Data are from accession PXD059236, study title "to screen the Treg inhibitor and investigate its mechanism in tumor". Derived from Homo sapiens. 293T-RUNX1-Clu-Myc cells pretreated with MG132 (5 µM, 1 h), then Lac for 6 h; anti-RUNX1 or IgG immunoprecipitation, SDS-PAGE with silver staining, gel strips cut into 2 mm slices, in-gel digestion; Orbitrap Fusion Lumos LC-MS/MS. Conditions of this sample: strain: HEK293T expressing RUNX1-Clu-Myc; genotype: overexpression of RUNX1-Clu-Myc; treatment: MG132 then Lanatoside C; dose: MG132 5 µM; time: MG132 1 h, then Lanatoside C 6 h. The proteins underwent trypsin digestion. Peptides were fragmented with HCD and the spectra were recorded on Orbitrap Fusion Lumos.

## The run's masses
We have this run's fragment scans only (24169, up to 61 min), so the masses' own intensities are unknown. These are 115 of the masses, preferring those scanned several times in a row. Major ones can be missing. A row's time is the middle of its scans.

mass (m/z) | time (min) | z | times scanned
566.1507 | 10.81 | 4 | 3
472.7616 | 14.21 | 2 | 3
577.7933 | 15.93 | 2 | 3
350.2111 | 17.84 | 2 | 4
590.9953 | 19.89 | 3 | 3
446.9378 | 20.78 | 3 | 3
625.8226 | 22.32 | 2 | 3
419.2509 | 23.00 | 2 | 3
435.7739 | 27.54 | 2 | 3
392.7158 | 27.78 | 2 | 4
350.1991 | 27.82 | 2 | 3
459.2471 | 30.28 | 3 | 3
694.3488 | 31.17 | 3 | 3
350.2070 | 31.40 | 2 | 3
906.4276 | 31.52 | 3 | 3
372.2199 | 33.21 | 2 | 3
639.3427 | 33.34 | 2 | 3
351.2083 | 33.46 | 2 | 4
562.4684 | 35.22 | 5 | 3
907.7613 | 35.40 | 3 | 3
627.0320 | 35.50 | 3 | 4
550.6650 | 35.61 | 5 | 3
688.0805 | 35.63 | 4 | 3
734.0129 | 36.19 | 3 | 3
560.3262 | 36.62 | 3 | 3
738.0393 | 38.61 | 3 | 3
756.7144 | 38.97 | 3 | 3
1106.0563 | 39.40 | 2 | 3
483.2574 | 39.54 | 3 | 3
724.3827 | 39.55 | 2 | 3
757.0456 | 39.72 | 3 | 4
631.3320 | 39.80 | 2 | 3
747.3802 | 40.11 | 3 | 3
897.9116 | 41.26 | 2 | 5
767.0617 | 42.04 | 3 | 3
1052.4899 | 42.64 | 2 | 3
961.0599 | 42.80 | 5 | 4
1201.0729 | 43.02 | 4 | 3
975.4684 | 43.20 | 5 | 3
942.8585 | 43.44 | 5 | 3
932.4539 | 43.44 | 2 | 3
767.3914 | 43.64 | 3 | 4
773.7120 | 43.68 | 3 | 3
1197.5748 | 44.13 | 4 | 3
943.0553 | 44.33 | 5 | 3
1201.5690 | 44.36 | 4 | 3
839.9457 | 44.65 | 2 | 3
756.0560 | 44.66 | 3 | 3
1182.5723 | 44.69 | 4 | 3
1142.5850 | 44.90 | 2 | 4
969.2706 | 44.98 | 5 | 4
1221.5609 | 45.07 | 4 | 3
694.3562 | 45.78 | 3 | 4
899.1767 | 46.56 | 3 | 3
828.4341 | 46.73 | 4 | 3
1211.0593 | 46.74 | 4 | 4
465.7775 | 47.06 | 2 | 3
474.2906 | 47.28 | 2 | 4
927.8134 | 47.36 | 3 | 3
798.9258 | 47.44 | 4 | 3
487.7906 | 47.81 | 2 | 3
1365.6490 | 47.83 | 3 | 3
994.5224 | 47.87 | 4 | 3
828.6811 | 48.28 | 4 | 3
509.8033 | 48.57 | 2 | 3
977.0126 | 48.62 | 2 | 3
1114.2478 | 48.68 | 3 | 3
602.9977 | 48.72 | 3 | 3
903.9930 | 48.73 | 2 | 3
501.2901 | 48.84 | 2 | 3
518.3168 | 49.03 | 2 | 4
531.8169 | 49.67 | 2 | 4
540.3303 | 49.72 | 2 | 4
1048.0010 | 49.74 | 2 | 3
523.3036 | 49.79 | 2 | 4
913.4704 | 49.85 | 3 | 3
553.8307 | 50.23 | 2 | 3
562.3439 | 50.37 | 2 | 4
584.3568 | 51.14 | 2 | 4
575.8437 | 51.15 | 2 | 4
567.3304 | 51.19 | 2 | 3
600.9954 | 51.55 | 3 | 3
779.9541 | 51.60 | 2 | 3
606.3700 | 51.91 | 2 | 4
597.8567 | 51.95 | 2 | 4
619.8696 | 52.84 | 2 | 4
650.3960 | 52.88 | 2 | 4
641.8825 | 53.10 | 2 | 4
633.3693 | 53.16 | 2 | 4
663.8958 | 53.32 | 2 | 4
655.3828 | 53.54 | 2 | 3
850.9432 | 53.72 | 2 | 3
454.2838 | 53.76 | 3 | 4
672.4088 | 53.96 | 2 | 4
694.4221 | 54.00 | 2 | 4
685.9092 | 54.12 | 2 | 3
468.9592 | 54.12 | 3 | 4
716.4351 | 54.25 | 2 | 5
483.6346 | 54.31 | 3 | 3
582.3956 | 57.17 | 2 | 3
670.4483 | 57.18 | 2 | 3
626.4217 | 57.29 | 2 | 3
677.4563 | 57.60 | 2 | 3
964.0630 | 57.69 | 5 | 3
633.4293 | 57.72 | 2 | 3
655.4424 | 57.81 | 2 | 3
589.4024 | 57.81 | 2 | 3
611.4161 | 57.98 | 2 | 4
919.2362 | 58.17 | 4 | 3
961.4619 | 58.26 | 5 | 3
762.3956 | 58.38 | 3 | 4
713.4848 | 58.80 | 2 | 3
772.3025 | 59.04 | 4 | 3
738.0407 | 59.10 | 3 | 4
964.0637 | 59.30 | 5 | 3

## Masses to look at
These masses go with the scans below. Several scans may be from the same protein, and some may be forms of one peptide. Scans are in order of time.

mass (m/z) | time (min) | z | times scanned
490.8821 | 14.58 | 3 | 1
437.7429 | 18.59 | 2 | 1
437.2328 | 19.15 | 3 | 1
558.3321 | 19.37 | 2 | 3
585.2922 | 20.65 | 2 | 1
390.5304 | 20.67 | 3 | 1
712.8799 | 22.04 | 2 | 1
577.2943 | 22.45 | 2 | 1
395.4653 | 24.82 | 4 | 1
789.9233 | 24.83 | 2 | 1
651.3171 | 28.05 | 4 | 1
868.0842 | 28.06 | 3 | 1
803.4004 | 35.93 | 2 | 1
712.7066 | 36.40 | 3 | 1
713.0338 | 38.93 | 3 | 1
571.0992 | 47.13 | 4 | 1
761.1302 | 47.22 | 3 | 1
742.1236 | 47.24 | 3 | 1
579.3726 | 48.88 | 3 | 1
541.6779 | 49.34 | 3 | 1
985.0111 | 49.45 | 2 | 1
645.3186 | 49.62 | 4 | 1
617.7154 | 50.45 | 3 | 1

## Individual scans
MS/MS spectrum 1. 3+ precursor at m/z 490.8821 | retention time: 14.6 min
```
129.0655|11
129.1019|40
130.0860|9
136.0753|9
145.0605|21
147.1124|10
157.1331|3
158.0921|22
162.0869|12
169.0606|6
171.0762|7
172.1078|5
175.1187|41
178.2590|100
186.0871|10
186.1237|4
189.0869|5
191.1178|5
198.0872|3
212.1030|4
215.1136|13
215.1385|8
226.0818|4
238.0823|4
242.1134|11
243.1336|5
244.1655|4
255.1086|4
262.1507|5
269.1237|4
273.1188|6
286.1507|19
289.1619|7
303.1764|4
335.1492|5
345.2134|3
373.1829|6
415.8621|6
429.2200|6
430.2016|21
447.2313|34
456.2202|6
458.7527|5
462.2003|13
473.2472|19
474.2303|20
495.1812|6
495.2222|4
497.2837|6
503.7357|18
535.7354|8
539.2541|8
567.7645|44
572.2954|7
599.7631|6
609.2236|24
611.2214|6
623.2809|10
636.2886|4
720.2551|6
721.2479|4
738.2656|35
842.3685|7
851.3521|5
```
Peak identities: 175.1187 -> y1 +R, 289.1619 -> y3 +GG, 462.2003 -> y8++, 535.7354 -> y9++ +F, 599.7631 -> y11++ +GA, 145.0605 -> b2 +SG, 273.1188 -> b3 +Q, 158.0921 -> y1-NH3, 215.1136 -> y2-NH3, 430.2016 -> y8-CH4SO++, 503.7357 -> y9-CH4SO++, 567.7645 -> y11-CH4SO++, 255.1086 -> b3-H2O
What it could be:
- SGQGAFGNM[Oxidation]C[Carbamidomethyl]RGGR, 90%

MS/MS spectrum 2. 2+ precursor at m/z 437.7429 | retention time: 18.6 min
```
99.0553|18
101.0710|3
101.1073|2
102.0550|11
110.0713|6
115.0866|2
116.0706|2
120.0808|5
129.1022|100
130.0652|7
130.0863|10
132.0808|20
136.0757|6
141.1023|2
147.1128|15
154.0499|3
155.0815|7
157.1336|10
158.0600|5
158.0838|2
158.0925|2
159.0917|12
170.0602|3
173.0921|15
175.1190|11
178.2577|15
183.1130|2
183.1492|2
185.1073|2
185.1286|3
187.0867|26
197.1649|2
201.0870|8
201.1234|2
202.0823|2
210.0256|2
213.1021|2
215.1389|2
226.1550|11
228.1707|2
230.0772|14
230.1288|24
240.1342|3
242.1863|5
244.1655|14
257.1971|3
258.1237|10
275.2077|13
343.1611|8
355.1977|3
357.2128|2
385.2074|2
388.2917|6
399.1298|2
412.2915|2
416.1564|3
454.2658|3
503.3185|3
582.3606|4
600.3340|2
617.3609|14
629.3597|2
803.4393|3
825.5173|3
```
Peak identities: 147.1128 -> y1 +K, 275.2077 -> y2 +K, 388.2917 -> y3 +I, 503.3185 -> y4 +D, 617.3609 -> y5 +N, 803.4393 -> y6 +W, 258.1237 -> b2 +AW, 129.1022 -> y1-H2O, 130.0863 -> y1-NH3, 257.1971 -> y2-H2O, 600.3340 -> y5-NH3, 230.1288 -> a2, 343.1611 -> internal NDI, 357.2128 -> internal DIK, 416.1564 -> internal WND, 101.1073 -> imm K, 159.0917 -> imm W
What it could be:
- AWNDIKK, 99%

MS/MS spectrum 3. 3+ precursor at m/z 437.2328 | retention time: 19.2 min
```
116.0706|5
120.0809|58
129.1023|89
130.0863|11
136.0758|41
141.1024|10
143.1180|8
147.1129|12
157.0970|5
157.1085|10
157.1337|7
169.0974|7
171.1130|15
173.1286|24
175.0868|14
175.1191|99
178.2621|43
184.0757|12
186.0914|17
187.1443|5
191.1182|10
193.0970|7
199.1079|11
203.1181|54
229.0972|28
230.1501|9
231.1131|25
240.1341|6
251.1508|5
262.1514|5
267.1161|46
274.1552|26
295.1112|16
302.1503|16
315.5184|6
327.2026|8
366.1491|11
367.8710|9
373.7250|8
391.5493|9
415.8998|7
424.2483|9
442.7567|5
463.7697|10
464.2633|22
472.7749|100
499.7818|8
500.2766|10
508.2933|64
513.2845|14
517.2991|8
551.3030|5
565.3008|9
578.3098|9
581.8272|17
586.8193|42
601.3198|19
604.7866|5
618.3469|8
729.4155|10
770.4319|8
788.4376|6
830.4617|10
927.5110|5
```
Peak identities: 175.1191 -> y1 +R, 517.2991 -> y3 +WR, 618.3469 -> y4 +T, 373.7250 -> y5++ +K, 424.2483 -> y6++ +T, 472.7749 -> y7++ +P, 315.5184 -> y7+++, 508.2933 -> y8++ +A, 581.8272 -> y9++ +F, 295.1112 -> b2 +M[Oxidation]F, 366.1491 -> b3 +A, 157.1085 -> y1-H2O, 500.2766 -> y3-NH3, 601.3198 -> y4-NH3, 729.4155 -> y5-NH3, 830.4617 -> y6-NH3, 927.5110 -> y7-NH3, 463.7697 -> y7-H2O++, 464.2633 -> y7-NH3++, 499.7818 -> y8-NH3++, 231.1131 -> b2-CH4SO, 302.1503 -> b3-CH4SO, 267.1161 -> a2, 415.8998 -> precursor-CH4SO+++, 141.1024 -> internal AP-CO, 169.0974 -> internal AP, 171.1130 -> internal PT-CO, 199.1079 -> internal PT, 230.1501 -> internal TK, 327.2026 -> internal PTK, 770.4319 -> internal PTKTWR, 120.0809 -> imm F
What it could be:
- M[Oxidation]FAPTKTWRR, 99%

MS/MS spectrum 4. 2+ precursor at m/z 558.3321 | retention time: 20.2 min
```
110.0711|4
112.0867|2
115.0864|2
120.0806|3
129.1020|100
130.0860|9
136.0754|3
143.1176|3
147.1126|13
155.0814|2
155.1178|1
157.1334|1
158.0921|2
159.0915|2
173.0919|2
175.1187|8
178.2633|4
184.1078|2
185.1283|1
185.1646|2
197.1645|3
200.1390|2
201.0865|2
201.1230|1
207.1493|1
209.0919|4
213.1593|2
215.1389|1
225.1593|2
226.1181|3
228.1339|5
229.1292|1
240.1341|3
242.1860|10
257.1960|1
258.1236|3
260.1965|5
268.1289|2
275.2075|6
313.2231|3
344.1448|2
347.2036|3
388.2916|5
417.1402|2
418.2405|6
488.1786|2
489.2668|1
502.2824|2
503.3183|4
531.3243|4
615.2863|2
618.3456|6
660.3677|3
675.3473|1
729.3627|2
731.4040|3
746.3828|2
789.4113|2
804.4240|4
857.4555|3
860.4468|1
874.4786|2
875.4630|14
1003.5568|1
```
Against scan 2, this peptide measures about 241.18 Da heavier. The peaks in common include that scan's y1, y2, y3 and y4.
Peak identities: 147.1126 -> y1 +K, 275.2075 -> y2 +K, 388.2916 -> y3 +I, 503.3183 -> y4 +D, 874.4786 -> y7 +AWN, 242.1860 -> b2 +LK, 313.2231 -> b3 +A, 129.1020 -> y1-H2O, 130.0860 -> y1-NH3, 257.1960 -> y2-H2O, 857.4555 -> y7-NH3, 225.1593 -> b2-NH3, 159.0915 -> imm W
What it could be:
- LKAWNDIKK, 90%

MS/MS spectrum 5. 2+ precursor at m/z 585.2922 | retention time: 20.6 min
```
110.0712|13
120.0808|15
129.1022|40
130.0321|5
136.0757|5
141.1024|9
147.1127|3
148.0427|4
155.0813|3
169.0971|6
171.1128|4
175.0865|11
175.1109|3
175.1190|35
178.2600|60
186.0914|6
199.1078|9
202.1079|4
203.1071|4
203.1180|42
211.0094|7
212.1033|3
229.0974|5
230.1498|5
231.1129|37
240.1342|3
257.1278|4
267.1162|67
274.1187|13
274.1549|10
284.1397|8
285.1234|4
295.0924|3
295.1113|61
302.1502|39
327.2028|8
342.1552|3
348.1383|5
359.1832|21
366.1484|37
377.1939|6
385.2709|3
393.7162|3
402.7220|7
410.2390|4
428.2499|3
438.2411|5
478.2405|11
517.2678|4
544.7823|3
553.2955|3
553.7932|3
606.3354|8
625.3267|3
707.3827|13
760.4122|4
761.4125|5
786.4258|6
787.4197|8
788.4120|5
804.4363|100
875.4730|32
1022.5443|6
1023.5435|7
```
Compared with scan 3, this peptide measures about 140.11 Da lighter. The peaks in common include that scan's b2, b3 and y1. Moved by the same mass, divided by the ion's charge: that scan's y3 to 377.1939 (y2 here), y4 to 478.2405 (y3 here), y7++ to 402.7220 (y6++ here), y8++ to 438.2411 (y7++ here).
Peak identities: 175.1190 -> y1 +R, 377.1939 -> y2 +W[Oxidation], 478.2405 -> y3 +T, 606.3354 -> y4 +K, 707.3827 -> y5 +T, 804.4363 -> y6 +P, 402.7220 -> y6++, 875.4730 -> y7 +A, 438.2411 -> y7++, 1022.5443 -> y8 +F, 295.1113 -> b2 +M[Oxidation]F, 366.1484 -> b3 +A, 359.1832 -> y2-H2O, 786.4258 -> y6-H2O, 393.7162 -> y6-H2O++, 231.1129 -> b2-CH4SO, 302.1502 -> b3-CH4SO, 348.1383 -> b3-H2O, 267.1162 -> a2, 553.2955 -> precursor-CH4SO++, 141.1024 -> internal AP-CO, 169.0971 -> internal AP, 171.1128 -> internal PT-CO, 199.1078 -> internal PT, 230.1498 -> internal TK, 327.2028 -> internal PTK, 428.2499 -> internal PTKT, 120.0808 -> imm F, 553.7932 -> precursor-CH4SO++ iso1, 1023.5435 -> y8 iso1
What it could be:
- M[Oxidation]FAPTKTW[Oxidation]R, 90%

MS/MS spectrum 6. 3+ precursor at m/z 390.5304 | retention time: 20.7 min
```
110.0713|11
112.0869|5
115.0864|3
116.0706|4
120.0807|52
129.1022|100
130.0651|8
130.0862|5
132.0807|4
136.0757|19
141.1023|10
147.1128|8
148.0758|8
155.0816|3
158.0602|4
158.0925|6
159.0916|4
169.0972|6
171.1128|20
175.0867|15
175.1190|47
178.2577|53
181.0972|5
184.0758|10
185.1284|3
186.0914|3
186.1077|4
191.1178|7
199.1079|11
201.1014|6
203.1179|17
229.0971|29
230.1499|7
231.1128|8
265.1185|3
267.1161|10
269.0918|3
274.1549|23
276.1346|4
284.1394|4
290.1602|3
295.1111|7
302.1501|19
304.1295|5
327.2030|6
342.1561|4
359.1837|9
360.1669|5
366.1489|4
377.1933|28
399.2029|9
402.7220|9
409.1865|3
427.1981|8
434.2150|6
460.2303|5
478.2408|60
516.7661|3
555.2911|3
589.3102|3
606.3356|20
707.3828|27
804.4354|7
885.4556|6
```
The same neutral mass as scan 5, at another charge and at about the same time. The peaks in common include that scan's b3, y1, y2, y3, y4, y5, y6 and y6++.
Peak identities: 175.1190 -> y1 +R, 377.1933 -> y2 +W[Oxidation], 478.2408 -> y3 +T, 606.3356 -> y4 +K, 707.3828 -> y5 +T, 804.4354 -> y6 +P, 402.7220 -> y6++, 295.1111 -> b2 +M[Oxidation]F, 366.1489 -> b3 +A, 158.0925 -> y1-NH3, 359.1837 -> y2-H2O, 360.1669 -> y2-NH3, 460.2303 -> y3-H2O, 231.1128 -> y3-NH3++, 589.3102 -> y4-NH3, 302.1501 -> b3-CH4SO, 399.2029 -> b4-CH4SO, 267.1161 -> a2, 327.2030 -> internal PTK, 112.0869 -> imm R-NH3, 120.0807 -> imm F, 159.0916 -> imm W
What it could be:
- M[Oxidation]FAPTKTW[Oxidation]R, 90%

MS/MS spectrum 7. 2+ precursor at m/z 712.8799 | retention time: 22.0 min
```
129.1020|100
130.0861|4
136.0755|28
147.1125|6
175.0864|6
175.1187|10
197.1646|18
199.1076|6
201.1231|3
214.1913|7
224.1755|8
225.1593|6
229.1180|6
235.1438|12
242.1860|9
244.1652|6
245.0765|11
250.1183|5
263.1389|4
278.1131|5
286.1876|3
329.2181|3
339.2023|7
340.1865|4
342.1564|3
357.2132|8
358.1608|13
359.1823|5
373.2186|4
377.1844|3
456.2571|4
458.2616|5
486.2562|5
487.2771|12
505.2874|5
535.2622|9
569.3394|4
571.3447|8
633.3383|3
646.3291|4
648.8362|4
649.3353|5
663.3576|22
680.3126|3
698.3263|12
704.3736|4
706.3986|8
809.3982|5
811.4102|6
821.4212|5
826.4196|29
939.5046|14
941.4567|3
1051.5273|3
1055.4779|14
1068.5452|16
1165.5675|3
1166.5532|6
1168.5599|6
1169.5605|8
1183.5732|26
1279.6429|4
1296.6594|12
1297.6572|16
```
Peak identities: 147.1125 -> y1 +K, 505.2874 -> y3 +W[Oxidation]R, 663.3576 -> y5 +GT, 826.4196 -> y6 +Y, 939.5046 -> y7 +L, 1068.5452 -> y8 +E, 1183.5732 -> y9 +D, 1296.6594 -> y10 +L, 648.8362 -> y10++, 242.1860 -> b2 +KL, 357.2132 -> b3 +D, 486.2562 -> b4 +E, 129.1020 -> y1-H2O, 130.0861 -> y1-NH3, 286.1876 -> y2-NH3, 487.2771 -> y3-H2O, 646.3291 -> y5-NH3, 809.3982 -> y6-NH3, 1051.5273 -> y8-NH3, 1165.5675 -> y9-H2O, 1166.5532 -> y9-NH3, 224.1755 -> b2-H2O, 225.1593 -> b2-NH3, 339.2023 -> b3-H2O, 340.1865 -> b3-NH3, 214.1913 -> a2, 329.2181 -> a3, 458.2616 -> a4, 704.3736 -> precursor-NH3++, 201.1231 -> internal LD-CO, 229.1180 -> internal LD, 245.0765 -> internal DE, 358.1608 -> internal LDE, 359.1823 -> internal W[Oxidation]R, 136.0755 -> imm Y, 649.3353 -> y10++ iso1, 1297.6572 -> y10 iso1
What it could be:
- KLDELYGTW[Oxidation]RK, 75%

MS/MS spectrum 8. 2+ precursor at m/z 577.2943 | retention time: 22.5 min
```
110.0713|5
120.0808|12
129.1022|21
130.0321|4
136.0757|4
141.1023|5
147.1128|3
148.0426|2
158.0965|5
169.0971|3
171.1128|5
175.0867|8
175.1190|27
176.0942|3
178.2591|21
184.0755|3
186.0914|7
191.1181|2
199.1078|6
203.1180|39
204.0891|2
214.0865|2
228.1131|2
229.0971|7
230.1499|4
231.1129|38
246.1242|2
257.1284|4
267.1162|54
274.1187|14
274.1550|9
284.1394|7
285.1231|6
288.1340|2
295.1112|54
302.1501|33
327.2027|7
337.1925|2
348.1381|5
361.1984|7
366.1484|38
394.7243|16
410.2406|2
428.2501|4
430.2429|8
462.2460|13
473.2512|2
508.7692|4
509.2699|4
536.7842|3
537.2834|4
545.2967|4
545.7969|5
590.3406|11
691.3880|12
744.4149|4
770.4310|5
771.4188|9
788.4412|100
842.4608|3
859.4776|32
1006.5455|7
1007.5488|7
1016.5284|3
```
Relative to scan 6, the neutral mass is about 16.00 Da lighter. Recurring here: scan 6's b2, b3 and y1. Shifted by that mass: that scan's y2 to 361.1984, y3 to 462.2460, y4 to 590.3406, y5 to 691.3880, y6 to 788.4412.
Peak identities: 175.1190 -> y1 +R, 361.1984 -> y2 +W, 462.2460 -> y3 +T, 590.3406 -> y4 +K, 691.3880 -> y5 +T, 788.4412 -> y6 +P, 394.7243 -> y6++, 859.4776 -> y7 +A, 430.2429 -> y7++, 1006.5455 -> y8 +F, 295.1112 -> b2 +M[Oxidation]F, 366.1484 -> b3 +A, 337.1925 -> y5-H2O++, 770.4310 -> y6-H2O, 771.4188 -> y6-NH3, 231.1129 -> b2-CH4SO, 302.1501 -> b3-CH4SO, 348.1381 -> b3-H2O, 267.1162 -> a2, 545.2967 -> precursor-CH4SO++, 141.1023 -> internal AP-CO, 169.0971 -> internal AP, 171.1128 -> internal PT-CO, 199.1078 -> internal PT, 230.1499 -> internal TK, 288.1340 -> internal TW, 327.2027 -> internal PTK, 428.2501 -> internal PTKT, 120.0808 -> imm F, 1007.5488 -> y8 iso1
What it could be:
- M[Oxidation]FAPTKTWR, 99%

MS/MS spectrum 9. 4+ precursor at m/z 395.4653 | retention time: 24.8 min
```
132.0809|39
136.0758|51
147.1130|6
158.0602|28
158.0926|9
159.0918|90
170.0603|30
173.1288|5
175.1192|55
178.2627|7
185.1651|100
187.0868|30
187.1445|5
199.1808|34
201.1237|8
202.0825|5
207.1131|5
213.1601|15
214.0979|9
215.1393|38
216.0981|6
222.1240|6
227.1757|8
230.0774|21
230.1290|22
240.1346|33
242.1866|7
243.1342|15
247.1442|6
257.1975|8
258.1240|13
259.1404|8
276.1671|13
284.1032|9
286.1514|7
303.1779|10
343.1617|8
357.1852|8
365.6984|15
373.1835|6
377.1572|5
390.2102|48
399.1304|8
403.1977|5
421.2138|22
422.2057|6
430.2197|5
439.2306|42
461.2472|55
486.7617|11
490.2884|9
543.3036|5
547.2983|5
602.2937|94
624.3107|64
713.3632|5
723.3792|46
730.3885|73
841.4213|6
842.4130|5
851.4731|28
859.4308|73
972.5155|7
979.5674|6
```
Relative to scan 2, the neutral mass is about 704.36 Da heavier. The peaks in common include scan 2's b2. Moved by the same mass: scan 2's y1 to 851.4731 (y7 here), y2 to 979.5674 (y8 here).
Peak identities: 175.1192 -> y1 +R, 303.1779 -> y2 +Q, 390.2102 -> y3 +S, 461.2472 -> y4 +A, 624.3107 -> y5 +Y, 723.3792 -> y6 +V, 851.4731 -> y7 +K, 979.5674 -> y8 +K, 490.2884 -> y8++, 258.1240 -> b2 +AW, 158.0926 -> y1-NH3, 286.1514 -> y2-NH3, 373.1835 -> y3-NH3, 222.1240 -> y4-H2O++, 230.1290 -> a2, 343.1617 -> internal NDI, 136.0758 -> imm Y, 159.0918 -> imm W
What it could be:
- AWNDIKKVYASQR, 99%
Probably co-isolated: VIIEKYYTR, charge 3, m/z 395.56; its peaks: 213.1601 -> b2, 276.1671 -> y2, 439.2306 -> y3, 602.2937 -> y4, 730.3885 -> y5, 859.4308 -> y6, 972.5155 -> y7

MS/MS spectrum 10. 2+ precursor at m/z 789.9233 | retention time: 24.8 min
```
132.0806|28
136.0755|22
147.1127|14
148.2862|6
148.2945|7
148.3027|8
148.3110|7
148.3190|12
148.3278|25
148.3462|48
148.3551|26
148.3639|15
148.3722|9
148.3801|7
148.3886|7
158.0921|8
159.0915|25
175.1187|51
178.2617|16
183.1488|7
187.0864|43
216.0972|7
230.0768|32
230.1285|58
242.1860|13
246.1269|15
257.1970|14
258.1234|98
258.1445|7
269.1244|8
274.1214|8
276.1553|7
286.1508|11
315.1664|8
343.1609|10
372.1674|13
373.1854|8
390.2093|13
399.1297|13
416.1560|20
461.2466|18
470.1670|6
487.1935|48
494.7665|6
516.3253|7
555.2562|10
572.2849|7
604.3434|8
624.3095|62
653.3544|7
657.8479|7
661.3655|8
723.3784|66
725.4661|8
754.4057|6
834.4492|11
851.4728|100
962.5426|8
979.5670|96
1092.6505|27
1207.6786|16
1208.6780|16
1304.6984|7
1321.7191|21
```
The same neutral mass as scan 9, at another charge and at about the same time. Shared peaks include scan 9's b2, y1, y3, y4, y5, y6, y7 and y8.
Peak identities: 175.1187 -> y1 +R, 390.2093 -> y3 +SQ, 461.2466 -> y4 +A, 624.3095 -> y5 +Y, 723.3784 -> y6 +V, 851.4728 -> y7 +K, 979.5670 -> y8 +K, 1092.6505 -> y9 +I, 1207.6786 -> y10 +D, 604.3434 -> y10++, 1321.7191 -> y11 +N, 661.3655 -> y11++, 754.4057 -> y12++ +W, 258.1234 -> b2 +AW, 372.1674 -> b3 +N, 487.1935 -> b4 +D, 158.0921 -> y1-NH3, 286.1508 -> y2-NH3, 373.1854 -> y3-NH3, 834.4492 -> y7-NH3, 962.5426 -> y8-NH3, 1304.6984 -> y11-NH3, 470.1670 -> b4-NH3, 230.1285 -> a2, 216.0972 -> internal SQ, 230.0768 -> internal ND, 242.1860 -> internal IK, 257.1970 -> internal KK, 343.1609 -> internal NDI, 416.1560 -> internal WND, 136.0755 -> imm Y, 159.0915 -> imm W, 1208.6780 -> y10 iso1
What it could be:
- AWNDIKKVYASQR, 99%

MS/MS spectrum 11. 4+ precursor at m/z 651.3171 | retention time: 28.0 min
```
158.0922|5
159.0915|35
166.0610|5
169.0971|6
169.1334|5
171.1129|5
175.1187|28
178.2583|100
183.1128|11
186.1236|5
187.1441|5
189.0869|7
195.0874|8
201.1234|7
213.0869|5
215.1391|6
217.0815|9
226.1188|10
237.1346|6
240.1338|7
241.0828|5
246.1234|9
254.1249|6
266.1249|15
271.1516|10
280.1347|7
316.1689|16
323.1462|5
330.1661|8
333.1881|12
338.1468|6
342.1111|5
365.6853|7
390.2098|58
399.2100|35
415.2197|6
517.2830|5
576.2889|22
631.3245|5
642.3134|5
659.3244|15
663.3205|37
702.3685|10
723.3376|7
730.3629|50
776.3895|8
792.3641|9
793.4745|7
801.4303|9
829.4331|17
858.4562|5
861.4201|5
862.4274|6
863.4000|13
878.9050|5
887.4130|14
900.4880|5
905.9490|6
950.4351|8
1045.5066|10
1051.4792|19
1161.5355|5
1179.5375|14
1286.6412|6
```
Peak identities: 175.1187 -> y1 +R, 333.1881 -> y3 +TG, 390.2098 -> y4 +G, 576.2889 -> y5 +W, 663.3205 -> y6 +S, 792.3641 -> y7 +E, 863.4000 -> y8 +A, 950.4351 -> y9 +S, 1051.4792 -> y10 +T, 1179.5375 -> y11 +Q, 887.4130 -> y17++, 271.1516 -> b2 +NR, 399.2100 -> b3 +Q, 659.3244 -> b5 +PY, 330.1661 -> b5++, 730.3629 -> b6 +A, 365.6853 -> b6++, 829.4331 -> b7 +V, 415.2197 -> b7++, 1045.5066 -> b9 +SE, 1286.6412 -> b12 +LAG, 776.3895 -> b14++ +HQ, 905.9490 -> b17++ +TSA, 158.0922 -> y1-NH3, 280.1347 -> y5-NH3++, 1161.5355 -> y11-H2O, 878.9050 -> y17-NH3++, 254.1249 -> b2-NH3, 861.4201 -> b16-H2O++, 702.3685 -> a6, 171.1129 -> internal AV, 189.0869 -> internal TS, 195.0874 -> internal GH, 217.0815 -> internal SE, 226.1188 -> internal QP, 266.1249 -> internal HQ, 323.1462 -> internal GHQ, 159.0915 -> imm W
What it could be:
- NRQPYAVSELAGHQTSAESWGTGR, 99%

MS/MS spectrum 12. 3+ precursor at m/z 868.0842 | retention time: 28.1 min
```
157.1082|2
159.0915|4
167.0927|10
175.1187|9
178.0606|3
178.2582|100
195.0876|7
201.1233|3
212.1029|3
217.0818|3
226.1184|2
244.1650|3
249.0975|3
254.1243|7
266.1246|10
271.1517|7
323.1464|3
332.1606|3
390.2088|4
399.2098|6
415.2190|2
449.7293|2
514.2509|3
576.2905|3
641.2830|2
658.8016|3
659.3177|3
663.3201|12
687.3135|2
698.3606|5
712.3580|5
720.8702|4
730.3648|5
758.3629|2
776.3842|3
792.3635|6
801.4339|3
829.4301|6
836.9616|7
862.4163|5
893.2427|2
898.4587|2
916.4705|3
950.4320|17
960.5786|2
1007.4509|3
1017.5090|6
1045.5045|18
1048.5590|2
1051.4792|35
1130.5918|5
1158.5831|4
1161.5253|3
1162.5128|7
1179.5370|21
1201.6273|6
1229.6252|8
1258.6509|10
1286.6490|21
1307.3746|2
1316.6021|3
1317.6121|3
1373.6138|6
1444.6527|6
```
Same neutral mass as scan 11, in a different charge state and at about the same time. The peaks in common include that scan's y1, y4, y5, y6, y7, y9, y10 and y11.
Peak identities: 175.1187 -> y1 +R, 390.2088 -> y4 +GTG, 576.2905 -> y5 +W, 663.3201 -> y6 +S, 332.1606 -> y6++, 792.3635 -> y7 +E, 950.4320 -> y9 +SA, 1051.4792 -> y10 +T, 1179.5370 -> y11 +Q, 1316.6021 -> y12 +H, 658.8016 -> y12++, 1373.6138 -> y13 +G, 687.3135 -> y13++, 1444.6527 -> y14 +A, 271.1517 -> b2 +NR, 399.2098 -> b3 +Q, 730.3648 -> b6 +PYA, 829.4301 -> b7 +V, 415.2190 -> b7++, 916.4705 -> b8 +S, 1045.5045 -> b9 +E, 1158.5831 -> b10 +L, 1229.6252 -> b11 +A, 1286.6490 -> b12 +G, 712.3580 -> b13++ +H, 776.3842 -> b14++ +Q, 157.1082 -> y1-H2O, 1161.5253 -> y11-H2O, 1162.5128 -> y11-NH3, 254.1243 -> b2-NH3, 898.4587 -> b8-H2O, 449.7293 -> b8-H2O++, 514.2509 -> b9-H2O++, 801.4339 -> a7, 1017.5090 -> a9, 1130.5918 -> a10, 1201.6273 -> a11, 1258.6509 -> a12, 862.4163 -> precursor-NH3+++, 167.0927 -> internal GH-CO, 195.0876 -> internal GH, 217.0818 -> internal SE, 226.1184 -> internal QP, 266.1246 -> internal HQ, 323.1464 -> internal GHQ, 159.0915 -> imm W, 1317.6121 -> y12 iso1
What it could be:
- NRQPYAVSELAGHQTSAESWGTGR, 99%

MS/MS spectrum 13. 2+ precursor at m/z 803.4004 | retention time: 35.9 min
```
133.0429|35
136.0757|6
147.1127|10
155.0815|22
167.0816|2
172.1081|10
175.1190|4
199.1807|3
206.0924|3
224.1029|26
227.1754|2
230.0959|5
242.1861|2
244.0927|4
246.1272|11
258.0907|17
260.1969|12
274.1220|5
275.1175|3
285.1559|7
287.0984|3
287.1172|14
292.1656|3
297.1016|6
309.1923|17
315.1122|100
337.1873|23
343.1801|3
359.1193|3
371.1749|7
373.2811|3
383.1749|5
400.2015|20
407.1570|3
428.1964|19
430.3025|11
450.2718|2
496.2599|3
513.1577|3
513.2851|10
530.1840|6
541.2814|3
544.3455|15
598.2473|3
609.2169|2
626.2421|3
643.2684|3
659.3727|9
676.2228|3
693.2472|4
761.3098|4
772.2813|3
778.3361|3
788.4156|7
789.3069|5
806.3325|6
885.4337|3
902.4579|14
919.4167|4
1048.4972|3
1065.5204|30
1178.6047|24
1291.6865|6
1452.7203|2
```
Peak identities: 147.1127 -> y1 +K, 260.1969 -> y2 +I, 373.2811 -> y3 +I, 430.3025 -> y4 +G, 544.3455 -> y5 +N, 659.3727 -> y6 +D, 788.4156 -> y7 +E, 902.4579 -> y8 +N, 1065.5204 -> y9 +Y, 1178.6047 -> y10 +I, 1291.6865 -> y11 +I, 155.0815 -> b2 +GP, 315.1122 -> b3 +C[Carbamidomethyl], 428.1964 -> b4 +I, 541.2814 -> b5 +I, 242.1861 -> y2-H2O, 885.4337 -> y8-NH3, 1048.4972 -> y9-NH3, 297.1016 -> b3-H2O, 287.1172 -> a3, 400.2015 -> a4, 513.2851 -> a5, 199.1807 -> internal II-CO, 227.1754 -> internal II, 230.0959 -> internal PC[Carbamidomethyl]-CO, 244.0927 -> internal NE, 246.1272 -> internal C[Carbamidomethyl]I-CO, 258.0907 -> internal PC[Carbamidomethyl], 274.1220 -> internal C[Carbamidomethyl]I, 285.1559 -> internal NGI, 287.0984 -> internal DNG, 359.1193 -> internal NED, 371.1749 -> internal PC[Carbamidomethyl]I, 407.1570 -> internal YNE, 133.0429 -> imm C(cam), 136.0757 -> imm Y
What it could be:
- GPC[Carbamidomethyl]IIYNEDNGIIK, 99%

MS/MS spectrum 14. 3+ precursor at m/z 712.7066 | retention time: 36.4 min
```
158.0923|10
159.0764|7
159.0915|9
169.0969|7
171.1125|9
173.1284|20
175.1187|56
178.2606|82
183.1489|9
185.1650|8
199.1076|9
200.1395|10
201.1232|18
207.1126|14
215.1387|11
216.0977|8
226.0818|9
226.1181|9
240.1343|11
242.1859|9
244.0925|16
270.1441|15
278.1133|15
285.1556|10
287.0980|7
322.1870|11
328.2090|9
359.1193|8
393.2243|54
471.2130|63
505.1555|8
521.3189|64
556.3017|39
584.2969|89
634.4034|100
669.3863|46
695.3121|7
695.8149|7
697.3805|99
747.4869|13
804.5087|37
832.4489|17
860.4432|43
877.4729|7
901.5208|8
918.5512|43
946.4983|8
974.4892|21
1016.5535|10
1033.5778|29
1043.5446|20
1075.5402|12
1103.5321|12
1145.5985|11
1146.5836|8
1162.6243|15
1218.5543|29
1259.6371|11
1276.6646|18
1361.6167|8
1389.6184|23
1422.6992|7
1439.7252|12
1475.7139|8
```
Peak identities: 175.1187 -> y1 +R, 322.1870 -> y2 +F, 393.2243 -> y3 +A, 521.3189 -> y4 +K, 634.4034 -> y5 +I, 747.4869 -> y6 +I, 804.5087 -> y7 +G, 918.5512 -> y8 +N, 1033.5778 -> y9 +D, 1162.6243 -> y10 +E, 1276.6646 -> y11 +N, 1439.7252 -> y12 +Y, 471.2130 -> b4, 584.2969 -> b5 +I, 697.3805 -> b6 +I, 860.4432 -> b7 +Y, 974.4892 -> b8 +N, 1103.5321 -> b9 +E, 1218.5543 -> b10 +D, 1389.6184 -> b12 +NG, 695.3121 -> b12++, 158.0923 -> y1-NH3, 901.5208 -> y8-NH3, 1016.5535 -> y9-NH3, 1145.5985 -> y10-NH3, 1259.6371 -> y11-NH3, 1422.6992 -> y12-NH3, 556.3017 -> a5, 669.3863 -> a6, 832.4489 -> a7, 946.4983 -> a8, 1075.5402 -> a9, 1361.6167 -> a12, 171.1125 -> internal GI, 200.1395 -> internal KA, 216.0977 -> internal NE-CO, 226.0818 -> internal NE-H2O, 242.1859 -> internal IK, 244.0925 -> internal NE, 278.1133 -> internal YN, 285.1556 -> internal NGI, 287.0980 -> internal DNG, 359.1193 -> internal NED, 695.8149 -> b12++ iso1
What it could be:
- RGPC[Carbamidomethyl]IIYNEDNGIIKAFR, 99%

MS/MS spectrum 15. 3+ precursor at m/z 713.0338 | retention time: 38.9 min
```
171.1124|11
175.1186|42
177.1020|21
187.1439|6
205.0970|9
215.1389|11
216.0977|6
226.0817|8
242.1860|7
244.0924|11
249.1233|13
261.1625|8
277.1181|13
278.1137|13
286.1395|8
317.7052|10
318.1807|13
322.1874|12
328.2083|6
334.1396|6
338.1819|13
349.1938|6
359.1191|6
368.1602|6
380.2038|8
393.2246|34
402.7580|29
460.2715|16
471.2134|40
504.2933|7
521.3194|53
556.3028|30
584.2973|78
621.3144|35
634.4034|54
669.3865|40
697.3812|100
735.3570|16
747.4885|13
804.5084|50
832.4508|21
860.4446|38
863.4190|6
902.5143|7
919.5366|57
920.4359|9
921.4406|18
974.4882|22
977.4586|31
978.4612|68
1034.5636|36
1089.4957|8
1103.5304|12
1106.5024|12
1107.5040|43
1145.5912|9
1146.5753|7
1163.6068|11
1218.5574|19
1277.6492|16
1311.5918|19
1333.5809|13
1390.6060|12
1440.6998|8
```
Against scan 14, the neutral mass is about 0.98 Da heavier. Recurring here: scan 14's b10, y1, y2, y3, y4, y5, y6 and y7. Moved by the same mass: scan 14's b12 to 1390.6060, y8 to 919.5366, y9 to 1034.5636, y10 to 1163.6068, y11 to 1277.6492.
Peak identities: 175.1186 -> y1 +R, 322.1874 -> y2 +F, 393.2246 -> y3 +A, 521.3194 -> y4 +K, 261.1625 -> y4++, 634.4034 -> y5 +I, 317.7052 -> y5++, 747.4885 -> y6 +I, 804.5084 -> y7 +G, 402.7580 -> y7++, 919.5366 -> y8 +N[Deamidated], 460.2715 -> y8++, 1034.5636 -> y9 +D, 1163.6068 -> y10 +E, 1277.6492 -> y11 +N, 1440.6998 -> y12 +Y, 471.2134 -> b4, 584.2973 -> b5 +I, 697.3812 -> b6 +I, 349.1938 -> b6++, 860.4446 -> b7 +Y, 974.4882 -> b8 +N, 1103.5304 -> b9 +E, 1218.5574 -> b10 +D, 1333.5809 -> b11 +N[Deamidated], 1390.6060 -> b12 +G, 504.2933 -> y4-NH3, 902.5143 -> y8-NH3, 1145.5912 -> y10-H2O, 1146.5753 -> y10-NH3, 556.3028 -> a5, 669.3865 -> a6, 832.4508 -> a7, 171.1124 -> internal GI, 216.0977 -> internal NE-CO, 226.0817 -> internal NE-H2O, 242.1860 -> internal IK, 244.0924 -> internal NE, 278.1137 -> internal YN, 286.1395 -> internal N[Deamidated]GI, 359.1191 -> internal NED
What it could be:
- RGPC[Carbamidomethyl]IIYNEDN[Deamidated]GIIKAFR, 99%

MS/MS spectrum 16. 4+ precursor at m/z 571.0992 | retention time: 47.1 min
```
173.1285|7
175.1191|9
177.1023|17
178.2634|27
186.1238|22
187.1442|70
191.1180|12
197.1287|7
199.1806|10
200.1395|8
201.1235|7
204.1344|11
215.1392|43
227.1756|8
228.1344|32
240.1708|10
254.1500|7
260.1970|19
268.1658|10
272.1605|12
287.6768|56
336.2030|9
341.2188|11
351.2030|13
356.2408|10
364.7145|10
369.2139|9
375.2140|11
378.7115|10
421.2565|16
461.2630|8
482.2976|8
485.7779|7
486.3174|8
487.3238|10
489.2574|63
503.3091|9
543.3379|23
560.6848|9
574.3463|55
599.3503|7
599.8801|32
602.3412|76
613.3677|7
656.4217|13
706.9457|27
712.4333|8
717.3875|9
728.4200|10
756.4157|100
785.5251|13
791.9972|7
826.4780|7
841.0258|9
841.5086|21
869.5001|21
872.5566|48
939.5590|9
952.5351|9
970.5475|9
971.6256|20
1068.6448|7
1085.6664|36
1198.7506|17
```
Peak identities: 260.1970 -> y2 +LK, 187.1442 -> y3++ +I, 487.3238 -> y4 +N, 785.5251 -> y6 +K[Carbamidomethyl]L, 872.5566 -> y7 +S, 971.6256 -> y8 +V, 486.3174 -> y8++, 1085.6664 -> y9 +N, 543.3379 -> y9++, 1198.7506 -> y10 +L, 599.8801 -> y10++, 656.4217 -> y11++ +L, 706.9457 -> y12++ +T, 791.9972 -> y14++ +GI, 560.6848 -> y15+++ +P, 375.2140 -> b3 +AFR, 489.2574 -> b4 +N, 602.3412 -> b5 +I, 756.4157 -> b7 +PG, 378.7115 -> b7++, 869.5001 -> b8 +I, 970.5475 -> b9 +T, 485.7779 -> b9++, 712.4333 -> b19+++, 1068.6448 -> y9-NH3, 952.5351 -> b9-H2O, 191.1180 -> a2, 461.2630 -> a4, 574.3463 -> a5, 728.4200 -> a7, 841.5086 -> a8, 197.1287 -> internal IT-H2O, 199.1806 -> internal LL-CO, 200.1395 -> internal NI-CO, 215.1392 -> internal IT, 227.1756 -> internal LL, 228.1344 -> internal NI, 254.1500 -> internal GIT-H2O, 268.1658 -> internal IPG, 272.1605 -> internal GIT, 341.2188 -> internal LLN, 369.2139 -> internal PGIT, 482.2976 -> internal PGITL
What it could be:
- AFRNIPGITLLNVSK[Carbamidomethyl]LNILK, 70%

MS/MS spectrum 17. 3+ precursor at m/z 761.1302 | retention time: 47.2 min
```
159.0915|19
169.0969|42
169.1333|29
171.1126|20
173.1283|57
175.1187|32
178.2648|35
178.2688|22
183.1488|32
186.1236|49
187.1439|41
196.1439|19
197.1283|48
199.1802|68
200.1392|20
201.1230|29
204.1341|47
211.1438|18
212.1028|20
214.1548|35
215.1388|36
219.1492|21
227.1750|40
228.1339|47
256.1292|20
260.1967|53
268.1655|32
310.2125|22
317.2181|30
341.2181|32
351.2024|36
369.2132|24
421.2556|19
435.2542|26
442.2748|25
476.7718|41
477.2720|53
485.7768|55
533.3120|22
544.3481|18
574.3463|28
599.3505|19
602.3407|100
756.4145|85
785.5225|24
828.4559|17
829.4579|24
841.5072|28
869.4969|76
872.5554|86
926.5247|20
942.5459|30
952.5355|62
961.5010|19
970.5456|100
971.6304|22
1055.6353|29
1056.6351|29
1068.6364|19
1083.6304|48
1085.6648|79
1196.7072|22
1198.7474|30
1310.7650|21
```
Peak identities: 204.1341 -> y1 +K[Carbamidomethyl], 317.2181 -> y2 +L, 544.3481 -> y4 +NI, 785.5225 -> y6 +KL, 872.5554 -> y7 +S, 971.6304 -> y8 +V, 1085.6648 -> y9 +N, 1198.7474 -> y10 +L, 602.3407 -> b5, 756.4145 -> b7 +PG, 869.4969 -> b8 +I, 435.2542 -> b8++, 970.5456 -> b9 +T, 485.7768 -> b9++, 1083.6304 -> b10 +L, 1196.7072 -> b11 +L, 1310.7650 -> b12 +N, 186.1236 -> y1-H2O, 1068.6364 -> y9-NH3, 952.5355 -> b9-H2O, 476.7718 -> b9-H2O++, 533.3120 -> b10-H2O++, 574.3463 -> a5, 841.5072 -> a8, 942.5459 -> a9, 1055.6353 -> a10, 171.1126 -> internal GI, 183.1488 -> internal IP-CO, 187.1439 -> internal IT-CO, 197.1283 -> internal IT-H2O, 199.1802 -> internal LL-CO, 200.1392 -> internal NI-CO, 211.1438 -> internal IP, 215.1388 -> internal IT, 227.1750 -> internal LL, 228.1339 -> internal NI, 268.1655 -> internal IPG, 341.2181 -> internal LLN, 369.2132 -> internal PGIT, 1056.6351 -> a10 iso1
What it could be:
- AFRNIPGITLLNVSKLNILK[Carbamidomethyl], 75%

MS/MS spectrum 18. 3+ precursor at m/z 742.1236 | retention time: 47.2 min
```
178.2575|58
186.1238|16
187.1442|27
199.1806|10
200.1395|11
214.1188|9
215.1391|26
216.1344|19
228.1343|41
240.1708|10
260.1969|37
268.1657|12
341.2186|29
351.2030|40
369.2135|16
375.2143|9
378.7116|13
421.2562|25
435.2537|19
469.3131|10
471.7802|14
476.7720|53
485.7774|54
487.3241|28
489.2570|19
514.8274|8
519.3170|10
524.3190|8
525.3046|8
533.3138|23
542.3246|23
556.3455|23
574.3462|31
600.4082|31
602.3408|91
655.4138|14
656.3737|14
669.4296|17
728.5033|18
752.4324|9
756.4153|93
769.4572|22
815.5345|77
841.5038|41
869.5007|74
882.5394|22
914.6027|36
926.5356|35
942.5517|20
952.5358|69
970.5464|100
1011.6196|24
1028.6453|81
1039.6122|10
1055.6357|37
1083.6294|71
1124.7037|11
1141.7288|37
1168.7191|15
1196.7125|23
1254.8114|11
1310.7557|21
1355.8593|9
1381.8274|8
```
Peak identities: 260.1969 -> y2 +LK, 187.1442 -> y3++ +I, 487.3241 -> y4 +N, 600.4082 -> y5 +L, 728.5033 -> y6 +K, 815.5345 -> y7 +S, 914.6027 -> y8 +V, 1028.6453 -> y9 +N, 514.8274 -> y9++, 1141.7288 -> y10 +L, 1254.8114 -> y11 +L, 1355.8593 -> y12 +T, 375.2143 -> b3 +AFR, 489.2570 -> b4 +N, 602.3408 -> b5 +I, 756.4153 -> b7 +PG, 378.7116 -> b7++, 869.5007 -> b8 +I, 435.2537 -> b8++, 970.5464 -> b9 +T, 485.7774 -> b9++, 1083.6294 -> b10 +L, 542.3246 -> b10++, 1196.7125 -> b11 +L, 1310.7557 -> b12 +N, 926.5356 -> b17++, 469.3131 -> y4-H2O, 1011.6196 -> y9-NH3, 1124.7037 -> y10-NH3, 669.4296 -> y12-H2O++, 952.5358 -> b9-H2O, 476.7720 -> b9-H2O++, 533.3138 -> b10-H2O++, 574.3462 -> a5, 841.5038 -> a8, 942.5517 -> a9, 1055.6357 -> a10, 1168.7191 -> a11, 186.1238 -> internal NV-CO, 200.1395 -> internal NI-CO, 214.1188 -> internal NV, 215.1391 -> internal IT, 216.1344 -> internal SK, 228.1343 -> internal NI, 268.1657 -> internal IPG, 341.2186 -> internal LLN, 369.2135 -> internal PGIT
What it could be:
- AFRNIPGITLLNVSKLNILK, 99%

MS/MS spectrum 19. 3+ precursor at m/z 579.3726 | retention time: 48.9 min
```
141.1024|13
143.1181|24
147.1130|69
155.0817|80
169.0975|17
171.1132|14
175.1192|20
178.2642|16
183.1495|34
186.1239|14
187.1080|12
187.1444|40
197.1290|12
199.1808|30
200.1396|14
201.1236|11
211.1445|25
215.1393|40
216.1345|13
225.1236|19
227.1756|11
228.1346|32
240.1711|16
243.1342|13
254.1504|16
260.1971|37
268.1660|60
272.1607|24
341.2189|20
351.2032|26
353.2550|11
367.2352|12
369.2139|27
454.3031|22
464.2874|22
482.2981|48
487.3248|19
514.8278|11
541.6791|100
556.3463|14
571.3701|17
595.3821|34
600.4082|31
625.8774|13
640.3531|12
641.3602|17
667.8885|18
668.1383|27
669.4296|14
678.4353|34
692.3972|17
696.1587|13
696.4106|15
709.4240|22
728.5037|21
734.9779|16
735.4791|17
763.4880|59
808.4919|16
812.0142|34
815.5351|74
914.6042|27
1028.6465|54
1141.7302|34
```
Relative to scan 18, the neutral mass is about 488.25 Da lighter. The peaks in common include scan 18's y4, y5, y6, y7, y8, y9, y9++ and y10. Moved by the same mass: scan 18's b7 to 268.1660 (b3 here), b9 to 482.2981 (b5 here), b10 to 595.3821 (b6 here).
Peak identities: 147.1130 -> y1 +K, 260.1971 -> y2 +L, 187.1444 -> y3++ +I, 487.3248 -> y4 +N, 600.4082 -> y5 +L, 728.5037 -> y6 +K, 815.5351 -> y7 +S, 914.6042 -> y8 +V, 1028.6465 -> y9 +N, 514.8278 -> y9++, 1141.7302 -> y10 +L, 571.3701 -> y10++, 678.4353 -> y12++ +TL, 734.9779 -> y13++ +I, 763.4880 -> y14++ +G, 812.0142 -> y15++ +P, 541.6791 -> y15+++, 211.1445 -> b2 +IP, 268.1660 -> b3 +G, 482.2981 -> b5 +IT, 595.3821 -> b6 +L, 669.4296 -> y12-H2O++, 464.2874 -> b5-H2O, 183.1495 -> a2, 240.1711 -> a3, 454.3031 -> a5, 143.1181 -> internal GI-CO, 155.0817 -> internal PG, 169.0975 -> internal VS-H2O, 171.1132 -> internal GI, 187.1080 -> internal VS, 197.1290 -> internal IT-H2O, 199.1808 -> internal LL-CO, 200.1396 -> internal LN-CO, 215.1393 -> internal IT, 216.1345 -> internal SK, 227.1756 -> internal LL, 228.1346 -> internal LN, 254.1504 -> internal GIT-H2O, 272.1607 -> internal GIT, 341.2189 -> internal LLN, 369.2139 -> internal PGIT, 735.4791 -> y13++ iso1
What it could be:
- IPGITLLNVSKLNILK, 99%

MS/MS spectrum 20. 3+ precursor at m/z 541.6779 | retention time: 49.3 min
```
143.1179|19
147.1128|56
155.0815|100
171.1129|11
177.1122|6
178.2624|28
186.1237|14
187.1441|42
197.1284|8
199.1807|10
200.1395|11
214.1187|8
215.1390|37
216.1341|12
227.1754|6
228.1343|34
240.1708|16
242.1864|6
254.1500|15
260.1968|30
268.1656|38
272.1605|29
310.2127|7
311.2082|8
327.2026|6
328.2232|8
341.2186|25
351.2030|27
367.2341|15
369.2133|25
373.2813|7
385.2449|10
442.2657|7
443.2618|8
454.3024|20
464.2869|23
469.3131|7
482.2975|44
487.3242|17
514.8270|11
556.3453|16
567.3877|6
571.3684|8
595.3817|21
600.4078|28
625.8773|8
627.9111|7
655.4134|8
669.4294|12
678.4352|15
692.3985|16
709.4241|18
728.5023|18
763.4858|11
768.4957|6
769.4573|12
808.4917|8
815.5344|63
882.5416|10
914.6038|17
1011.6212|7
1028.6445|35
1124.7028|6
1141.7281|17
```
Relative to scan 19, this peptide measures about 113.08 Da lighter. The peaks in common include that scan's y7, y8, y9, y9++, y10, y10++, y12++ and y14++. Shifted by that mass: scan 19's b3 to 155.0815 (b2 here), b5 to 369.2133 (b4 here), b6 to 482.2975 (b5 here).
Peak identities: 147.1128 -> y1 +K, 260.1968 -> y2 +L, 373.2813 -> y3 +I, 187.1441 -> y3++, 487.3242 -> y4 +N, 600.4078 -> y5 +L, 728.5023 -> y6 +K, 815.5344 -> y7 +S, 914.6038 -> y8 +V, 1028.6445 -> y9 +N, 514.8270 -> y9++, 1141.7281 -> y10 +L, 571.3684 -> y10++, 627.9111 -> y11++ +L, 678.4352 -> y12++ +T, 763.4858 -> y14++ +GI, 155.0815 -> b2 +PG, 268.1656 -> b3 +I, 369.2133 -> b4 +T, 482.2975 -> b5 +L, 595.3817 -> b6 +L, 709.4241 -> b7 +N, 808.4917 -> b8 +V, 625.8773 -> b12++, 242.1864 -> y2-H2O, 469.3131 -> y4-H2O, 1011.6212 -> y9-NH3, 1124.7028 -> y10-NH3, 669.4294 -> y12-H2O++, 351.2030 -> b4-H2O, 464.2869 -> b5-H2O, 692.3985 -> b7-NH3, 240.1708 -> a3, 341.2186 -> a4, 454.3024 -> a5, 567.3877 -> a6, 143.1179 -> internal GI-CO, 171.1129 -> internal GI, 186.1237 -> internal NV-CO, 197.1284 -> internal IT-H2O, 199.1807 -> internal LL-CO, 200.1395 -> internal LN-CO, 214.1187 -> internal NV, 215.1390 -> internal IT, 216.1341 -> internal SK, 227.1754 -> internal LL, 228.1343 -> internal LN, 254.1500 -> internal GIT-H2O, 272.1605 -> internal GIT, 310.2127 -> internal ITL-H2O, 327.2026 -> internal LNV, 328.2232 -> internal ITL, 385.2449 -> internal GITL, 442.2657 -> internal TLLN, 443.2618 -> internal SKLN
What it could be:
- PGITLLNVSKLNILK, 99%

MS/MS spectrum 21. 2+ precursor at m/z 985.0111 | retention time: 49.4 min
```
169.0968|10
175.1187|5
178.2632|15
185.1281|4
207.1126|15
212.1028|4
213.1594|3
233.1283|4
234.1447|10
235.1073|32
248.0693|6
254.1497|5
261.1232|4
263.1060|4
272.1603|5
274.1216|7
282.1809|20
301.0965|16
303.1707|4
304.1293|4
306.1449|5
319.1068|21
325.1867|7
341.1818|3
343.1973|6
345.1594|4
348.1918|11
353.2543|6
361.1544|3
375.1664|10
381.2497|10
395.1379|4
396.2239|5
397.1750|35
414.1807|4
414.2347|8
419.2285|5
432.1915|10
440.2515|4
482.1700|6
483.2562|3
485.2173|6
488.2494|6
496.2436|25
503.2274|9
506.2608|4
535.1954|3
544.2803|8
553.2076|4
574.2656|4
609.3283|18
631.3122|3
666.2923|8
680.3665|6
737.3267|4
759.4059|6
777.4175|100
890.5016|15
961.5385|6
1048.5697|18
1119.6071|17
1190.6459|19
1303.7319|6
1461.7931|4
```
Peak identities: 234.1447 -> y2 +SK, 397.1750 -> y3 +M[Dioxidation], 496.2436 -> y4 +V, 609.3283 -> y5 +L, 680.3665 -> y6 +A, 777.4175 -> y7 +P, 890.5016 -> y8 +L, 961.5385 -> y9 +A, 1048.5697 -> y10 +S, 1119.6071 -> y11 +A, 1190.6459 -> y12 +A, 1303.7319 -> y13 +L, 1461.7931 -> y15 +SA, 235.1073 -> b2 +YA, 348.1918 -> b3 +I, 666.2923 -> b6 +C[Carbamidomethyl]SA, 759.4059 -> y7-H2O, 207.1126 -> a2, 169.0968 -> internal PA, 185.1281 -> internal AI, 213.1594 -> internal LV, 248.0693 -> internal C[Carbamidomethyl]S, 254.1497 -> internal SAL-H2O, 263.1060 -> internal VM[Dioxidation], 272.1603 -> internal SAL, 274.1216 -> internal IC[Carbamidomethyl], 282.1809 -> internal ALP, 301.0965 -> internal C[Carbamidomethyl]SA-H2O, 319.1068 -> internal C[Carbamidomethyl]SA, 343.1973 -> internal SALA, 345.1594 -> internal AIC[Carbamidomethyl], 361.1544 -> internal IC[Carbamidomethyl]S, 381.2497 -> internal PALV, 432.1915 -> internal AIC[Carbamidomethyl]S, 544.2803 -> internal PALVM[Dioxidation], 631.3122 -> internal PALVM[Dioxidation]S
What it could be:
- YAIC[Carbamidomethyl]SALAASALPALVM[Dioxidation]SK, 90%

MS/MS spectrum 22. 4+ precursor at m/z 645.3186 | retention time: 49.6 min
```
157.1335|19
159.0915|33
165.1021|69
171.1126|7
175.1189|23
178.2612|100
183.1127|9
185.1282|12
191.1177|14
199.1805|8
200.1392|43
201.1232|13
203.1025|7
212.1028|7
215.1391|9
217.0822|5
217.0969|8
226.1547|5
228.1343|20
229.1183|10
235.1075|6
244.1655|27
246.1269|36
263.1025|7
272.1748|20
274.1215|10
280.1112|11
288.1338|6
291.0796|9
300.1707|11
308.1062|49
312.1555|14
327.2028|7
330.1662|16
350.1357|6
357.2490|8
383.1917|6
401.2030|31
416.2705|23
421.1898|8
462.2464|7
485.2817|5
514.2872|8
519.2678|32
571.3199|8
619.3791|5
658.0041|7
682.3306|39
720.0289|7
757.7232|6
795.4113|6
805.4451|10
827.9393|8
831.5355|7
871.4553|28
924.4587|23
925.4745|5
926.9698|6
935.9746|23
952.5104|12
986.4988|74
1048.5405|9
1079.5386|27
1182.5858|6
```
Peak identities: 175.1189 -> y1 +R, 462.2464 -> y3 +TW, 519.2678 -> y4 +G, 682.3306 -> y5 +Y, 795.4113 -> y6 +L, 924.4587 -> y7 +E, 827.9393 -> y13++, 871.4553 -> y14++ +S, 935.9746 -> y15++ +E, 986.4988 -> y16++ +T, 658.0041 -> y16+++, 1079.5386 -> y17++ +W, 720.0289 -> y17+++, 757.7232 -> y18+++ +I, 308.1062 -> b2 +FC[Carbamidomethyl], 421.1898 -> b3 +I, 926.9698 -> y15-H2O++, 280.1112 -> a2, 159.0915 -> imm W
What it could be:
- FC[Carbamidomethyl]IWTESAFRKLDELYGTWR, 99%

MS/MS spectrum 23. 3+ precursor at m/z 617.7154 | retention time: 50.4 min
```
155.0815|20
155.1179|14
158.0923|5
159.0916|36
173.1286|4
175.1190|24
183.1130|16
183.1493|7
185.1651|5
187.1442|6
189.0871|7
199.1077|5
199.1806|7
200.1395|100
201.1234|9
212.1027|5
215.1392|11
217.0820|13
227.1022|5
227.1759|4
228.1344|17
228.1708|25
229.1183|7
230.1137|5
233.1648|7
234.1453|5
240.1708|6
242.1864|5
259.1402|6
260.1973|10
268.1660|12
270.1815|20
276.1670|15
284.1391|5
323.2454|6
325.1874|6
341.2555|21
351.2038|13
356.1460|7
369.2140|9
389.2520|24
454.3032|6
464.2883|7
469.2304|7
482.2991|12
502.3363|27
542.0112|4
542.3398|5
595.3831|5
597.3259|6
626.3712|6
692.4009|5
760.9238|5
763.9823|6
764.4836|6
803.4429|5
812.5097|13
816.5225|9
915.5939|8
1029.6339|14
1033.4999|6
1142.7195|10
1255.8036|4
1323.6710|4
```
Compared with scan 19, this peptide measures about 115.03 Da heavier. Shared peaks include scan 19's y2 and y3++. Shifted by that mass: that scan's y8 to 1029.6339 (y9 here).
Peak identities: 260.1973 -> y2 +LK, 187.1442 -> y3++ +I, 816.5225 -> y7, 915.5939 -> y8 +V, 1029.6339 -> y9 +N, 1142.7195 -> y10 +L, 1255.8036 -> y11 +L, 763.9823 -> y14++ +GIT, 812.5097 -> y15++ +P, 542.0112 -> y15+++, 228.1344 -> b2 +NI, 325.1874 -> b3 +P, 242.1864 -> y2-H2O, 692.4009 -> b7-NH3, 200.1395 -> a2, 268.1660 -> internal IPG, 369.2140 -> internal PGIT, 482.2991 -> internal PGITL, 595.3831 -> internal PGITLL, 764.4836 -> y14++ iso1
What it could be:
- NIPGITLLNVSKLN[Deamidated]ILK, 90%

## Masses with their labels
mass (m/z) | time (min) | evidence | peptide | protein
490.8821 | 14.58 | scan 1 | SGQGAFGNM[Oxidation]C[Carbamidomethyl]RGGR | RPL4
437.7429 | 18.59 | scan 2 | AWNDIKK | RPL4
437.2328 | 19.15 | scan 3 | M[Oxidation]FAPTKTWRR | RPL4
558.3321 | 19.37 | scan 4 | LKAWNDIKK | RPL4
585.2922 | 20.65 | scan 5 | M[Oxidation]FAPTKTW[Oxidation]R | RPL4
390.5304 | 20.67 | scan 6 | M[Oxidation]FAPTKTW[Oxidation]R | RPL4
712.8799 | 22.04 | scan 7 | KLDELYGTW[Oxidation]RK (uncertain) | RPL4, if the peptide is right
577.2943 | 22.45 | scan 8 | M[Oxidation]FAPTKTWR | RPL4
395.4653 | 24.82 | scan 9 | AWNDIKKVYASQR | RPL4
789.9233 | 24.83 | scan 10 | AWNDIKKVYASQR | RPL4
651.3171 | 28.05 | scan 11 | NRQPYAVSELAGHQTSAESWGTGR | RPL4
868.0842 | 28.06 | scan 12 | NRQPYAVSELAGHQTSAESWGTGR | RPL4
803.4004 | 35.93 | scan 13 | GPC[Carbamidomethyl]IIYNEDNGIIK | RPL4
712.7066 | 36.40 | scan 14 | RGPC[Carbamidomethyl]IIYNEDNGIIKAFR | RPL4
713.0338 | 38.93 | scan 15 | RGPC[Carbamidomethyl]IIYNEDN[Deamidated]GIIKAFR | RPL4
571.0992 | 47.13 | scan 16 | AFRNIPGITLLNVSK[Carbamidomethyl]LNILK (uncertain) | RPL4, if the peptide is right
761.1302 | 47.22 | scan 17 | AFRNIPGITLLNVSKLNILK[Carbamidomethyl] (uncertain) | RPL4, if the peptide is right
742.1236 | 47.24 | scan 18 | AFRNIPGITLLNVSKLNILK | RPL4
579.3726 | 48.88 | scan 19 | IPGITLLNVSKLNILK | RPL4
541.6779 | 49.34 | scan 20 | PGITLLNVSKLNILK | RPL4
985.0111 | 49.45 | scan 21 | YAIC[Carbamidomethyl]SALAASALPALVM[Dioxidation]SK | RPL4
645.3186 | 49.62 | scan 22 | FC[Carbamidomethyl]IWTESAFRKLDELYGTWR | RPL4
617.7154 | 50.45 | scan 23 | NIPGITLLNVSKLN[Deamidated]ILK | RPL4

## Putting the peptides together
- Scans 1, 2, 3, 4, 5, 6, 8, 9, 10, 11, 12, 13, 14, 15, 18, 19, 20, 21, 22 and 23: 15 peptides of Large ribosomal subunit protein uL4 (RPL4, P36578). These scans cover residues 48-71, 87-110, 122-140, 174-188, 205-239 and 249-268 of its 427 residues. Scans 7, 16 and 17 may belong here too.